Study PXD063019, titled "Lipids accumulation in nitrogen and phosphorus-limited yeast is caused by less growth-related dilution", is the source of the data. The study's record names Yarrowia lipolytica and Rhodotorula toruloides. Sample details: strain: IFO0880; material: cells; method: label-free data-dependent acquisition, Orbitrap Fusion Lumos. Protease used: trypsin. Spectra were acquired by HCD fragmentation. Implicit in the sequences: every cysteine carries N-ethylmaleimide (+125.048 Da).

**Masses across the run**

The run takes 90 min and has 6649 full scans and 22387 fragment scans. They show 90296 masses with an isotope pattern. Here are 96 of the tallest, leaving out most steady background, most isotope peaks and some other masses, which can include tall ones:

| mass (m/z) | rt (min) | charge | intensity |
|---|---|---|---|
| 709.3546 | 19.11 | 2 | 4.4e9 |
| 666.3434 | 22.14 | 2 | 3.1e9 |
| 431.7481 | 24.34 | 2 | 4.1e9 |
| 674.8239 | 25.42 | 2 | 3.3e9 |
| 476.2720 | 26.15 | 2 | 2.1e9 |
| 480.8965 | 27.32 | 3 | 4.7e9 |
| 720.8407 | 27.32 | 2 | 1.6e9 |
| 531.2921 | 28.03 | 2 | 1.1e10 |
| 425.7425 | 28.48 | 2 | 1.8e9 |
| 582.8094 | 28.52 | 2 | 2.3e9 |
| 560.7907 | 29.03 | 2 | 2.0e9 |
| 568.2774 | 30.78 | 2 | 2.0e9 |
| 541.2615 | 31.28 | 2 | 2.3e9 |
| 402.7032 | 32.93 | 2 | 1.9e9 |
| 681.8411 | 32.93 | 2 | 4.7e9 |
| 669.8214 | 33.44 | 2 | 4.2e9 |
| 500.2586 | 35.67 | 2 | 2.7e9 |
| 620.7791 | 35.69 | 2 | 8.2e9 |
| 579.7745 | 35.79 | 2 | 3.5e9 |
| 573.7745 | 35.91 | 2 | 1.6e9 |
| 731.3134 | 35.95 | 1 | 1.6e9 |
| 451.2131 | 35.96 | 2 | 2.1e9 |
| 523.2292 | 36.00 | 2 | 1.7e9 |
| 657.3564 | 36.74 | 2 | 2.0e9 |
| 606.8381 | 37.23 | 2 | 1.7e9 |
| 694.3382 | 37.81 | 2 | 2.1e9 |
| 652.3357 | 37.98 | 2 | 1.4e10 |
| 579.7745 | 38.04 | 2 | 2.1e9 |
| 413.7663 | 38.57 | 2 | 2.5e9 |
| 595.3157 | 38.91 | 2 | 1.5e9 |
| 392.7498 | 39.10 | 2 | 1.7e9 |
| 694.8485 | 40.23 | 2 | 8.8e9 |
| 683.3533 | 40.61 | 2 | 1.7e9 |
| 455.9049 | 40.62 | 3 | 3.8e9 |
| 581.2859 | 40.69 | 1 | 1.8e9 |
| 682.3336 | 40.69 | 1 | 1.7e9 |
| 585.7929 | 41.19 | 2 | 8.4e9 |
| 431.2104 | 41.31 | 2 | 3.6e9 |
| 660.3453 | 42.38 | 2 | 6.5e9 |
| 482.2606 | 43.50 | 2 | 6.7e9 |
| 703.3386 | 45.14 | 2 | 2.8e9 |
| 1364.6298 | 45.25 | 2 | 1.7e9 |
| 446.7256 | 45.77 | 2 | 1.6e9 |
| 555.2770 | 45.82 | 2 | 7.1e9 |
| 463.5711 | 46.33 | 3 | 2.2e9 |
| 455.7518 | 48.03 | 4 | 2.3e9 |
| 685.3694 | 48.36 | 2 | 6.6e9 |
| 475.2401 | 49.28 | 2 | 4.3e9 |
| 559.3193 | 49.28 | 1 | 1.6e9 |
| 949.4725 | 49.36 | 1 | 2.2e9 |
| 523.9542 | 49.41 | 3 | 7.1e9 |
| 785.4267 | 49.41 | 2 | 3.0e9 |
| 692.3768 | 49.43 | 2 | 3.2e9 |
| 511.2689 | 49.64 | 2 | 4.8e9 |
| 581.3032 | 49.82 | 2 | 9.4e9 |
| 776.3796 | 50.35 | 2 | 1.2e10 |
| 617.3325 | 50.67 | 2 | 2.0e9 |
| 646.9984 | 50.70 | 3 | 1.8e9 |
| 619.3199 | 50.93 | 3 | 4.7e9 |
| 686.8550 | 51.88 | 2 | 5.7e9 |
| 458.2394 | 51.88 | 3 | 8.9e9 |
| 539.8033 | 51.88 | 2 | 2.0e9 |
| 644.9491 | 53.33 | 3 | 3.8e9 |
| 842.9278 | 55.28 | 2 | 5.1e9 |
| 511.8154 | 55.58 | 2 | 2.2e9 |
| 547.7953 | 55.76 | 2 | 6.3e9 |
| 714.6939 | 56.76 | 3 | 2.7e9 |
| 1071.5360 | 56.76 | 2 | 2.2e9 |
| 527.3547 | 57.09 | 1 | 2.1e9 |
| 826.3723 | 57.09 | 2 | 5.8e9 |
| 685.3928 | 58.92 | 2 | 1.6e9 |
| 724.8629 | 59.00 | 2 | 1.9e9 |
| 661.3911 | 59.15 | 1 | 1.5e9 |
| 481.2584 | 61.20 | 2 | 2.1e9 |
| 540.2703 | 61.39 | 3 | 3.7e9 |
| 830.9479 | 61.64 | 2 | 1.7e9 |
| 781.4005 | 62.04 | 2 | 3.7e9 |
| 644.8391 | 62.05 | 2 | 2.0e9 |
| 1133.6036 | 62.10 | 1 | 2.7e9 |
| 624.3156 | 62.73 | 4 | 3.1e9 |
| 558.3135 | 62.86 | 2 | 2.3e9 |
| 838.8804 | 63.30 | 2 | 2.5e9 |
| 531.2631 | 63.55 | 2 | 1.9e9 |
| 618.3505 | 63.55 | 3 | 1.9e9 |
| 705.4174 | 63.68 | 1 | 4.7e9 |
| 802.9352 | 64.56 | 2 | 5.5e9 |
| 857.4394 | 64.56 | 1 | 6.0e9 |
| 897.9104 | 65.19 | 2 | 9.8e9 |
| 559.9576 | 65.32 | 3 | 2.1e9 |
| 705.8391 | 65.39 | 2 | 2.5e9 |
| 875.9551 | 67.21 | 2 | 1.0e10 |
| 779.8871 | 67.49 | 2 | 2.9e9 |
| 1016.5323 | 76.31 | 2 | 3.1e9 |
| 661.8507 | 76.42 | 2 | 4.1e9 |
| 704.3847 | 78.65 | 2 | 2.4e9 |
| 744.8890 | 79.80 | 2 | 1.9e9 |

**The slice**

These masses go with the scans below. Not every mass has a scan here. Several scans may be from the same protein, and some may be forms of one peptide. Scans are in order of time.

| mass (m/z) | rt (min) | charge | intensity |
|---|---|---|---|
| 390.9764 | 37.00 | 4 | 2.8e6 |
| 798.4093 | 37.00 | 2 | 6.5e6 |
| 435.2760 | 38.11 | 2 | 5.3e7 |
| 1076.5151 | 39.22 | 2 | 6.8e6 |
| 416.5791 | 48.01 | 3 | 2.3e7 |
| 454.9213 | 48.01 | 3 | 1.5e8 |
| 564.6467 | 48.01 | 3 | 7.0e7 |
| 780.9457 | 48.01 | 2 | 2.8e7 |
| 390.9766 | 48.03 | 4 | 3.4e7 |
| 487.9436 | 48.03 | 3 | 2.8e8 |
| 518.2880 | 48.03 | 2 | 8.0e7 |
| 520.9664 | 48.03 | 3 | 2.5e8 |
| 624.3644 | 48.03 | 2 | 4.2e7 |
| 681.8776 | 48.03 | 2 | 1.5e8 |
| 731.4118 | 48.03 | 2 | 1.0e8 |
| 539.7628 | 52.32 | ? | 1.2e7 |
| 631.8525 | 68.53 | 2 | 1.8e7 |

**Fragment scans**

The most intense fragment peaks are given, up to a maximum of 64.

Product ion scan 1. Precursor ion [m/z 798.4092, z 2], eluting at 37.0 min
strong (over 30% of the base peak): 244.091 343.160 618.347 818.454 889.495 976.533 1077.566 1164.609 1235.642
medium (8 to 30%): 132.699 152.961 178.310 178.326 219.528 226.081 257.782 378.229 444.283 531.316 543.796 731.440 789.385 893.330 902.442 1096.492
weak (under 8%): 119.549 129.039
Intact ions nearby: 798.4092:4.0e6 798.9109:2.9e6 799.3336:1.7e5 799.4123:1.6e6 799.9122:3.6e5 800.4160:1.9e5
Best candidate: SSSVASTSASISSPTVK (confidence 99%)
Source protein: Proteophosphoglycan ppg4 (FGENESH: predicted gene_18.64, A0A0K3CS38)
Identified fragments: y4 444.283 | y5 531.316 | y6 618.347 | y7 731.440 | y8 818.454 | y9 889.495 | y10 976.533 | y11 1077.566 | y12 1164.609 | y13 1235.642 | b3-H2O 244.091 | b4-H2O 343.160

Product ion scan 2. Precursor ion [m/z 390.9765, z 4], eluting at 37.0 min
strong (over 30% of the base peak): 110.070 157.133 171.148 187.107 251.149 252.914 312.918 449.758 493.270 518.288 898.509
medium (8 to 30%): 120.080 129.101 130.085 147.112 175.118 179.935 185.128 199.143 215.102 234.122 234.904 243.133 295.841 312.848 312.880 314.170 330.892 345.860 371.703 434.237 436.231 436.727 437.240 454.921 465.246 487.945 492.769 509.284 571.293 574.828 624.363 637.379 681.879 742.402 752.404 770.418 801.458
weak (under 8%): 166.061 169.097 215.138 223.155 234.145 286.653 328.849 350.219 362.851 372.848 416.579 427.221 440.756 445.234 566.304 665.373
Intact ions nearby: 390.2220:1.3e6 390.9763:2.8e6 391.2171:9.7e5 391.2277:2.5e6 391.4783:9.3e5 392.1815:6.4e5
Best candidate: VVDVLHPTRPNVSK (confidence 99%)
Source protein: RHTO0S01e07228g1_1 (AAT19DRAFT_9351, A0A061AKE7)
Identified fragments: y1 147.112 | y2 234.145 | y7 801.458 | y8 898.509 | y8++ 449.758 | y9++ 518.288 | y9+++ 345.860 | y10++ 574.828 | y11++ 624.363 | y11+++ 416.579 | y12++ 681.879 | y12+++ 454.921 | y13+++ 487.945 | b2 199.143 | b3 314.170 | y1-H2O 129.101 | y1-NH3 130.085 | y8-H2O++ 440.756 | y9-H2O++ 509.284 | a2 171.148 | int. VS-H2O 169.097 | int. VS 187.107 | int. VD 215.102 | int. LH-CO 223.155 | int. LH 251.149 | int. VLH 350.219 | int. DVLH 465.246 | int. PTRPN 566.304 | int. PTRPNV 665.373 | Imm-H 110.070

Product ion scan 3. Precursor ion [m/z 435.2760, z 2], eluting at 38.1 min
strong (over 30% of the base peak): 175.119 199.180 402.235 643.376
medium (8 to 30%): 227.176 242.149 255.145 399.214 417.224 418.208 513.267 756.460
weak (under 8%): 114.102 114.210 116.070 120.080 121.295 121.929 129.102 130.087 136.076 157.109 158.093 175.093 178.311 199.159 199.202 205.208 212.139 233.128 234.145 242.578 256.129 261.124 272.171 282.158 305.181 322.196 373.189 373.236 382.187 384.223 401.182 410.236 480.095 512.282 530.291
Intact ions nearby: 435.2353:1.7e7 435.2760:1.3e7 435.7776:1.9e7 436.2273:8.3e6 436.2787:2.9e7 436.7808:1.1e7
Best candidate: LILQPASK (confidence 99%)
Source protein: tRNA pseudouridine synthase 1 (FGENESH: predicted gene_9.132, A0A0K3CKG4)
Identified fragments: y2 234.145 | y3 305.181 | y4 402.235 | y5 530.291 | y6 643.376 | y6++ 322.196 | y7 756.460 | b2 227.176 | y1-H2O 129.102 | y1-NH3 130.087 | y4-H2O 384.223 | y5-H2O 512.282 | y5-NH3 513.267 | a2 199.180 | int. LQ 242.149 | int. PAS 256.129 | int. LQPA 410.236

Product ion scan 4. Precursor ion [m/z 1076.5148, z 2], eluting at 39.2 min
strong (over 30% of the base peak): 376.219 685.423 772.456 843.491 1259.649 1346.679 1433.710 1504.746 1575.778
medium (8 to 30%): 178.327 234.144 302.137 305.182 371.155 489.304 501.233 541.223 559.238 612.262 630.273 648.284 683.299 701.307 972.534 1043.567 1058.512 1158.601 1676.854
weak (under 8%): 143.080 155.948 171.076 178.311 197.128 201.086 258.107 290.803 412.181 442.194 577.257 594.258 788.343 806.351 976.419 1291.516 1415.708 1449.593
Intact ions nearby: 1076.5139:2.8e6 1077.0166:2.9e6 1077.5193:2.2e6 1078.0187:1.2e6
Best candidate: AETSSTAASSTDAEASPVIAASK (confidence 99%)
Source protein: tRNA pseudouridine synthase 1 (FGENESH: predicted gene_9.132, A0A0K3CKG4)
Identified fragments: y2 234.144 | y3 305.182 | y4 376.219 | y5 489.304 | y7 685.423 | y8 772.456 | y9 843.491 | y10 972.534 | y11 1043.567 | y12 1158.601 | y13 1259.649 | y14 1346.679 | y15 1433.710 | y16 1504.746 | y17 1575.778 | b2 201.086 | b3 302.137 | b7 648.284 | b9 806.351 | y15-H2O 1415.708 | b4-H2O 371.155 | b6-H2O 559.238 | b7-H2O 630.273 | b8-H2O 701.307 | b9-H2O 788.343 | b11-H2O 976.419 | b14-H2O 1291.516 | b16-H2O 1449.593 | int. PV 197.128

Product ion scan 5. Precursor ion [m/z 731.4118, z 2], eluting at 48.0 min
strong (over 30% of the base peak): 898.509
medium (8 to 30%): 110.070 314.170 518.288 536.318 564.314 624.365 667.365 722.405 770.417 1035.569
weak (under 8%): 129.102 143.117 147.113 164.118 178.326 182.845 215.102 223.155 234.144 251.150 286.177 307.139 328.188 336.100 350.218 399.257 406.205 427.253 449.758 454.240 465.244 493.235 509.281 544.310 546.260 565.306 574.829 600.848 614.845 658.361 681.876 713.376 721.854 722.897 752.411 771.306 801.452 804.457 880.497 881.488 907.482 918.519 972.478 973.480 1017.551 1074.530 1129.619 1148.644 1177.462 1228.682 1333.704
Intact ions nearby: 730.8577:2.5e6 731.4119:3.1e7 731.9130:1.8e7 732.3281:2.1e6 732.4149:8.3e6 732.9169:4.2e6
Against scan 2, the neutral mass is about 99.07 Da lighter. Shared peaks include that scan's y2, y7, y8, y8++, y9++, y10++, y11++ and y12++. Moved by the same mass: scan 2's b3 to 215.102 (b2 here).
Best candidate: VDVLHPTRPNVSK (confidence 99%)
Source protein: RHTO0S01e07228g1_1 (AAT19DRAFT_9351, A0A061AKE7)
Identified fragments: y1 147.113 | y2 234.144 | y5 544.310 | y7 801.452 | y8 898.509 | y8++ 449.758 | y9 1035.569 | y9++ 518.288 | y10 1148.644 | y10++ 574.829 | y11++ 624.365 | y12++ 681.876 | b2 215.102 | b3 314.170 | b4 427.253 | b5 564.314 | b8 918.519 | b10 1129.619 | b10++ 565.306 | b11 1228.682 | b11++ 614.845 | b12++ 658.361 | y1-H2O 129.102 | y8-H2O 880.497 | y8-NH3 881.488 | y9-H2O 1017.551 | y9-H2O++ 509.281 | a3 286.177 | a4 399.257 | a5 536.318 | precursor-H2O++ 722.405 | precursor-NH3++ 722.897 | int. LH-CO 223.155 | int. LH 251.150 | int. DVL 328.188 | int. VLH 350.218 | int. DVLH 465.244 | Imm-H 110.070

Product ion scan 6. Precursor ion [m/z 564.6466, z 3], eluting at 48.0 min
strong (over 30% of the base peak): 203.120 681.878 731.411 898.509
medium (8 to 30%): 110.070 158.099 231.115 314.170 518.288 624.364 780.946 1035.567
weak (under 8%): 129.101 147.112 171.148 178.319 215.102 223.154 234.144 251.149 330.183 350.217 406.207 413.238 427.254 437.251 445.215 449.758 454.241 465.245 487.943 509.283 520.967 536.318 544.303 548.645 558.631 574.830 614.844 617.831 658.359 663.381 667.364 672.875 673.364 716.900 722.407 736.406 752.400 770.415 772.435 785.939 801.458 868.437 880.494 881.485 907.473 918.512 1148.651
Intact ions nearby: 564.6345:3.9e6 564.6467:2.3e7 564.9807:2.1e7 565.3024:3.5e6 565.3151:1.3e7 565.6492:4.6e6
Against scan 2, this peptide measures about 131.04 Da heavier. Recurring here: that scan's y7, y8, y8++, y9++, y10++, y11++, y12++ and y13+++. Shifted by that mass: scan 2's b2 to 330.183 (b3 here), b3 to 445.215 (b4 here).
Best candidate: MVVDVLHPTRPNVSK (confidence 99%)
Source protein: RHTO0S01e07228g1_1 (AAT19DRAFT_9351, A0A061AKE7)
Identified fragments: y1 147.112 | y2 234.144 | y5 544.303 | y7 801.458 | y8 898.509 | y8++ 449.758 | y9 1035.567 | y9++ 518.288 | y10 1148.651 | y10++ 574.830 | y11++ 624.364 | y12++ 681.878 | y13++ 731.411 | y13+++ 487.943 | y14++ 780.946 | y14+++ 520.967 | b2 231.115 | b3 330.183 | b4 445.215 | y1-H2O 129.101 | y8-H2O 880.494 | y8-NH3 881.485 | y9-H2O++ 509.283 | y12-H2O++ 672.875 | y12-NH3++ 673.364 | y13-H2O++ 722.407 | y14-NH3++ 772.435 | a2 203.120 | int. VD 215.102 | int. LH-CO 223.154 | int. LH 251.149 | int. VVD 314.170 | int. VLH 350.217 | int. VVDV 413.238 | int. VDVL 427.254 | int. DVLH 465.245 | Imm-H 110.070

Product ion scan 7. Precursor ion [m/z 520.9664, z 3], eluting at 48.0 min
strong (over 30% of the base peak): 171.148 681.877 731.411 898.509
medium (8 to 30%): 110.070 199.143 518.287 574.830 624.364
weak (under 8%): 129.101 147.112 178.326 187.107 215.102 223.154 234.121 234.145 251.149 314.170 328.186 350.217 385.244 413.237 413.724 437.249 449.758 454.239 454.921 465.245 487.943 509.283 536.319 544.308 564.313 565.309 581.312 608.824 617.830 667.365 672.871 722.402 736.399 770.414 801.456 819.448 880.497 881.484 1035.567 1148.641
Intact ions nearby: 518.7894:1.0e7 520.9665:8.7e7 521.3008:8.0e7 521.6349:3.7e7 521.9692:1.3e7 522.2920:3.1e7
Same neutral mass as scan 2, in a different charge state, but 11 min later. Recurring here: scan 2's y8, y8++, y9++, y10++, y11++, y12++, y12+++ and y13+++.
Best candidate: VVDVLHPTRPNVSK (confidence 99%)
Source protein: RHTO0S01e07228g1_1 (AAT19DRAFT_9351, A0A061AKE7)
Identified fragments: y1 147.112 | y2 234.145 | y5 544.308 | y7 801.456 | y8 898.509 | y8++ 449.758 | y9 1035.567 | y9++ 518.287 | y10 1148.641 | y10++ 574.830 | y11++ 624.364 | y12++ 681.877 | y12+++ 454.921 | y13++ 731.411 | y13+++ 487.943 | b2 199.143 | b3 314.170 | b4 413.237 | y1-H2O 129.101 | y8-H2O 880.497 | y8-NH3 881.484 | y9-H2O++ 509.283 | y12-H2O++ 672.871 | y13-H2O++ 722.402 | a2 171.148 | a4 385.244 | int. VS 187.107 | int. VD 215.102 | int. LH-CO 223.154 | int. LH 251.149 | int. DVL 328.186 | int. VLH 350.217 | int. DVLH 465.245 | Imm-H 110.070

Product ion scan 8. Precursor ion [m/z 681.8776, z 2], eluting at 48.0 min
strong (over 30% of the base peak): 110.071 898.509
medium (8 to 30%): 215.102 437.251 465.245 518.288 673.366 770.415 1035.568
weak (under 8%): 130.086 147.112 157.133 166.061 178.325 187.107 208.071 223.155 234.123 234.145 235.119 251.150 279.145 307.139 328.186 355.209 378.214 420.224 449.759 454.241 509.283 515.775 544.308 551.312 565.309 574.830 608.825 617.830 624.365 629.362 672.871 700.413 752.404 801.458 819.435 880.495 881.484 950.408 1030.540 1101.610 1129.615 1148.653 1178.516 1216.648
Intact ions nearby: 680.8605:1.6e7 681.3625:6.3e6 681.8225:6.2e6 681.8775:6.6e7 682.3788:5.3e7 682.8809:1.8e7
Against scan 5, this peptide measures about 99.07 Da lighter. The two peak together, so the shorter may have broken off the longer in the ion source. The peaks in common include that scan's y7, y8, y8++, y9, y9++, y10, y10++ and y11++. Shifted by that mass, divided by the ion's charge: that scan's b3 to 215.102 (b2 here), b4 to 328.186 (b3 here), b5 to 465.245 (b4 here), b10 to 1030.540 (b9 here), b10++ to 515.775 (b9++ here).
Best candidate: DVLHPTRPNVSK (confidence 99%)
Source protein: RHTO0S01e07228g1_1 (AAT19DRAFT_9351, A0A061AKE7)
Identified fragments: y1 147.112 | y2 234.145 | y5 544.308 | y6 700.413 | y7 801.458 | y8 898.509 | y8++ 449.759 | y9 1035.568 | y9++ 518.288 | y10 1148.653 | y10++ 574.830 | y11++ 624.365 | b2 215.102 | b3 328.186 | b4 465.245 | b9 1030.540 | b9++ 515.775 | b10 1129.615 | b10++ 565.309 | b11 1216.648 | b11++ 608.825 | y1-NH3 130.086 | y8-H2O 880.495 | y8-NH3 881.484 | y9-H2O++ 509.283 | a2 187.107 | a4 437.251 | a10 1101.610 | precursor-H2O++ 672.871 | precursor-NH3++ 673.366 | int. LH-CO 223.155 | int. HP 235.119 | int. LH 251.150 | int. PTR 355.209 | Imm-H 110.071

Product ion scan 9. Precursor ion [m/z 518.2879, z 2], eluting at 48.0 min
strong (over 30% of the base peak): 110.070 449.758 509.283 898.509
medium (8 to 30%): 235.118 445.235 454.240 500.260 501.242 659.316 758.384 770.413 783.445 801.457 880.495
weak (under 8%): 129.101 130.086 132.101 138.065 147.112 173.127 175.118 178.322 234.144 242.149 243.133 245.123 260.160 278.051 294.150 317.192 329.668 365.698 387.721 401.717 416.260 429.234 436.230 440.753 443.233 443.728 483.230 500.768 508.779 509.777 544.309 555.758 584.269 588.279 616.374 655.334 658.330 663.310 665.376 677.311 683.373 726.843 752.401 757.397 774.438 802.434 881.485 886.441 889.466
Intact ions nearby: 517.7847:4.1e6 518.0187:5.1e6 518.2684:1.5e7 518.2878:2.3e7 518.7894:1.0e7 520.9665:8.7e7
Compared with scan 8, this peptide measures about 327.18 Da lighter. The two peak together, so the shorter may have broken off the longer in the ion source. Recurring here: scan 8's y1, y2, y5, y7, y8 and y8++. Moved by the same mass, divided by the ion's charge: scan 8's b10 to 802.434 (b7 here), b10++ to 401.717 (b7++ here), b11 to 889.466 (b8 here), b11++ to 445.235 (b8++ here).
Best candidate: HPTRPNVSK (confidence 95%)
Source protein: RHTO0S01e07228g1_1 (AAT19DRAFT_9351, A0A061AKE7)
Identified fragments: y1 147.112 | y2 234.144 | y5 544.309 | y7 801.457 | y8 898.509 | y8++ 449.758 | b2 235.118 | b7 802.434 | b7++ 401.717 | b8 889.466 | b8++ 445.235 | y1-H2O 129.101 | y1-NH3 130.086 | y6-NH3 683.373 | y7-H2O 783.445 | y8-H2O 880.495 | y8-NH3 881.485 | y8-H2O++ 440.753 | b8-H2O++ 436.230 | a7 774.438 | precursor-H2O++ 509.283 | precursor-NH3++ 509.777 | int. PTRPNV 665.376 | Imm-H 110.070

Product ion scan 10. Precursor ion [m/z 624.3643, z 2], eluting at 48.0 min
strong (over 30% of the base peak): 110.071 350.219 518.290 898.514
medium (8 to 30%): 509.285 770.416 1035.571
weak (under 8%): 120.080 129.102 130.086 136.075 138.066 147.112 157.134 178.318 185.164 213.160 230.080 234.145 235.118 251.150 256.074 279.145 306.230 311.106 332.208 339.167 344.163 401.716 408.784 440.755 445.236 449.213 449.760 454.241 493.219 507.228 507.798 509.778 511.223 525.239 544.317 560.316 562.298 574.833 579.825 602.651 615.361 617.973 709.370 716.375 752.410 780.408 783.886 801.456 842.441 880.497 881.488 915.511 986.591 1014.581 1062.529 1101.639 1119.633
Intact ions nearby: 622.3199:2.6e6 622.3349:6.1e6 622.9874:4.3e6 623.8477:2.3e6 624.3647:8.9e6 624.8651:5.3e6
Compared with scan 8, this peptide measures about 115.03 Da lighter. The two peak together, so the shorter may have broken off the longer in the ion source. Shared peaks include that scan's y2, y5, y7, y8, y8++, y9, y9++ and y10++. Shifted by that mass, divided by the ion's charge: that scan's b3 to 213.160 (b2 here), b4 to 350.219 (b3 here), b9 to 915.511 (b8 here), b10 to 1014.581 (b9 here), b10++ to 507.798 (b9++ here).
Best candidate: VLHPTRPNVSK (confidence 99%)
Source protein: RHTO0S01e07228g1_1 (AAT19DRAFT_9351, A0A061AKE7)
Identified fragments: y1 147.112 | y2 234.145 | y5 544.317 | y7 801.456 | y8 898.514 | y8++ 449.760 | y9 1035.571 | y9++ 518.290 | y10++ 574.833 | b2 213.160 | b3 350.219 | b8 915.511 | b9 1014.581 | b9++ 507.798 | y1-H2O 129.102 | y1-NH3 130.086 | y8-H2O 880.497 | y8-NH3 881.488 | y8-H2O++ 440.755 | y9-H2O++ 509.285 | y9-NH3++ 509.778 | b3-H2O 332.208 | a2 185.164 | a9 986.591 | precursor-H2O++ 615.361 | int. HP 235.118 | int. LH 251.150 | Imm-H 110.071

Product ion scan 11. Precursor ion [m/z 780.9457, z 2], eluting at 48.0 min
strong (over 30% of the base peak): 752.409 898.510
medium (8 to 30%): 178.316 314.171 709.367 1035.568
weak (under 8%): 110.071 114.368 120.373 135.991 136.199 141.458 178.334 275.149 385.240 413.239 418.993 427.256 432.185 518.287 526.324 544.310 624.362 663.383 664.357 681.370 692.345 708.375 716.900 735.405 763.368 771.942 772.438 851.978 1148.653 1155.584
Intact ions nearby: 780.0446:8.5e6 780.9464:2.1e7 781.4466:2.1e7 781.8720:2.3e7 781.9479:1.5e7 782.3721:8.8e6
The same neutral mass as scan 2, at another charge, but 11 min later. Recurring here: scan 2's b3, y8, y9++ and y11++.
Best candidate: VVDVLHPTRPNVSK (confidence 90%)
Source protein: RHTO0S01e07228g1_1 (AAT19DRAFT_9351, A0A061AKE7)
Identified fragments: y5 544.310 | y8 898.510 | y9 1035.568 | y9++ 518.287 | y10 1148.653 | y11++ 624.362 | b3 314.171 | b4 413.239 | b5 526.324 | b6 663.383 | precursor-H2O++ 771.942 | precursor-NH3++ 772.438 | int. VDVL 427.256 | Imm-H 110.071

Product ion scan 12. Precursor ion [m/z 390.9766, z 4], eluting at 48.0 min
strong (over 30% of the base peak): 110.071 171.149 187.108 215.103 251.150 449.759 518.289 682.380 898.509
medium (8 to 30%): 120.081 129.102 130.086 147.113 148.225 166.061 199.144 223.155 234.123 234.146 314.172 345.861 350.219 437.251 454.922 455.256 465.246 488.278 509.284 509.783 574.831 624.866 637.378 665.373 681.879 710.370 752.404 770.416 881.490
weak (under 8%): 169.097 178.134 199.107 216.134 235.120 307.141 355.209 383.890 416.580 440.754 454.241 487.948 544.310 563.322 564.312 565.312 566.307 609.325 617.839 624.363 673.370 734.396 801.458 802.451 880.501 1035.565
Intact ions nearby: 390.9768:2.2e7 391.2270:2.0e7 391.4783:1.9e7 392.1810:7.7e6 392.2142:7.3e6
The same neutral mass as scan 7, in a different charge state and at about the same time. Recurring here: that scan's y8++, y9, y9++, y10++, y11++, y12++, y12+++ and y13+++.
Best candidate: VVDVLHPTRPNVSK (confidence 99%)
Source protein: RHTO0S01e07228g1_1 (AAT19DRAFT_9351, A0A061AKE7)
Identified fragments: y1 147.113 | y2 234.146 | y5 544.310 | y7 801.458 | y8 898.509 | y8++ 449.759 | y9 1035.565 | y9++ 518.289 | y9+++ 345.861 | y10++ 574.831 | y11++ 624.363 | y11+++ 416.580 | y12++ 681.879 | y12+++ 454.922 | y13+++ 487.948 | b2 199.144 | b3 314.172 | y1-H2O 129.102 | y1-NH3 130.086 | y2-H2O 216.134 | y8-H2O 880.501 | y8-NH3 881.490 | y8-H2O++ 440.754 | y9-H2O++ 509.284 | y12-NH3++ 673.370 | a2 171.149 | int. VS-H2O 169.097 | int. VS 187.108 | int. PT 199.107 | int. VD 215.103 | int. LH-CO 223.155 | int. HP 235.120 | int. LH 251.150 | int. VLH 350.219 | int. PTR 355.209 | int. DVLH 465.246 | int. PTRPN 566.307 | int. PTRPNV 665.373 | Imm-H 110.071 | y12+++ M+1 455.256 | y9-H2O++ M+1 509.783 | y11++ M+1 624.866

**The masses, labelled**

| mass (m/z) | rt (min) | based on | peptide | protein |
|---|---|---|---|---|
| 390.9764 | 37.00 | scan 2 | VVDVLHPTRPNVSK | RHTO0S01e07228g1_1 (A0A061AKE7) |
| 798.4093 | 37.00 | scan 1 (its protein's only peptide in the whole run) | SSSVASTSASISSPTVK | Proteophosphoglycan ppg4 (A0A0K3CS38) (rests on one peptide) |
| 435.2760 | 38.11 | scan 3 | LILQPASK | tRNA pseudouridine synthase 1 (A0A0K3CKG4) |
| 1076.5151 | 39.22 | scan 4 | AETSSTAASSTDAEASPVIAASK | tRNA pseudouridine synthase 1 (A0A0K3CKG4) |
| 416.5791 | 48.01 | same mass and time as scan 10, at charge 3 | VLHPTRPNVSK | RHTO0S01e07228g1_1 (A0A061AKE7) |
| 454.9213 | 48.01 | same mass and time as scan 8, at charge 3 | DVLHPTRPNVSK | RHTO0S01e07228g1_1 (A0A061AKE7) |
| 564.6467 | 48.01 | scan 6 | MVVDVLHPTRPNVSK | RHTO0S01e07228g1_1 (A0A061AKE7) |
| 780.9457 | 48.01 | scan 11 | VVDVLHPTRPNVSK | RHTO0S01e07228g1_1 (A0A061AKE7) |
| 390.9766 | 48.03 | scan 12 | VVDVLHPTRPNVSK | RHTO0S01e07228g1_1 (A0A061AKE7) |
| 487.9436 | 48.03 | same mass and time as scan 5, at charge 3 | VDVLHPTRPNVSK | RHTO0S01e07228g1_1 (A0A061AKE7) |
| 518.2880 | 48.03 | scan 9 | HPTRPNVSK | RHTO0S01e07228g1_1 (A0A061AKE7) |
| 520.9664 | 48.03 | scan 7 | VVDVLHPTRPNVSK | RHTO0S01e07228g1_1 (A0A061AKE7) |
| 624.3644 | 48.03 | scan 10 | VLHPTRPNVSK | RHTO0S01e07228g1_1 (A0A061AKE7) |
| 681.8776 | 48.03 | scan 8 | DVLHPTRPNVSK | RHTO0S01e07228g1_1 (A0A061AKE7) |
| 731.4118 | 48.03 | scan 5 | VDVLHPTRPNVSK | RHTO0S01e07228g1_1 (A0A061AKE7) |
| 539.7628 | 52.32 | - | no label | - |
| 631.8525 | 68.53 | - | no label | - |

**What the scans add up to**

- Scans 2, 5, 6, 7, 8, 9, 10, 11 and 12: 6 peptides of RHTO0S01e07228g1_1 (AAT19DRAFT_9351, A0A061AKE7). These scans cover residues 25-39 of its 134 residues.
- Scans 3 and 4: 2 peptides of tRNA pseudouridine synthase 1 (FGENESH: predicted gene_9.132, A0A0K3CKG4). These scans cover residues 223-230 and 298-320 of its 594 residues.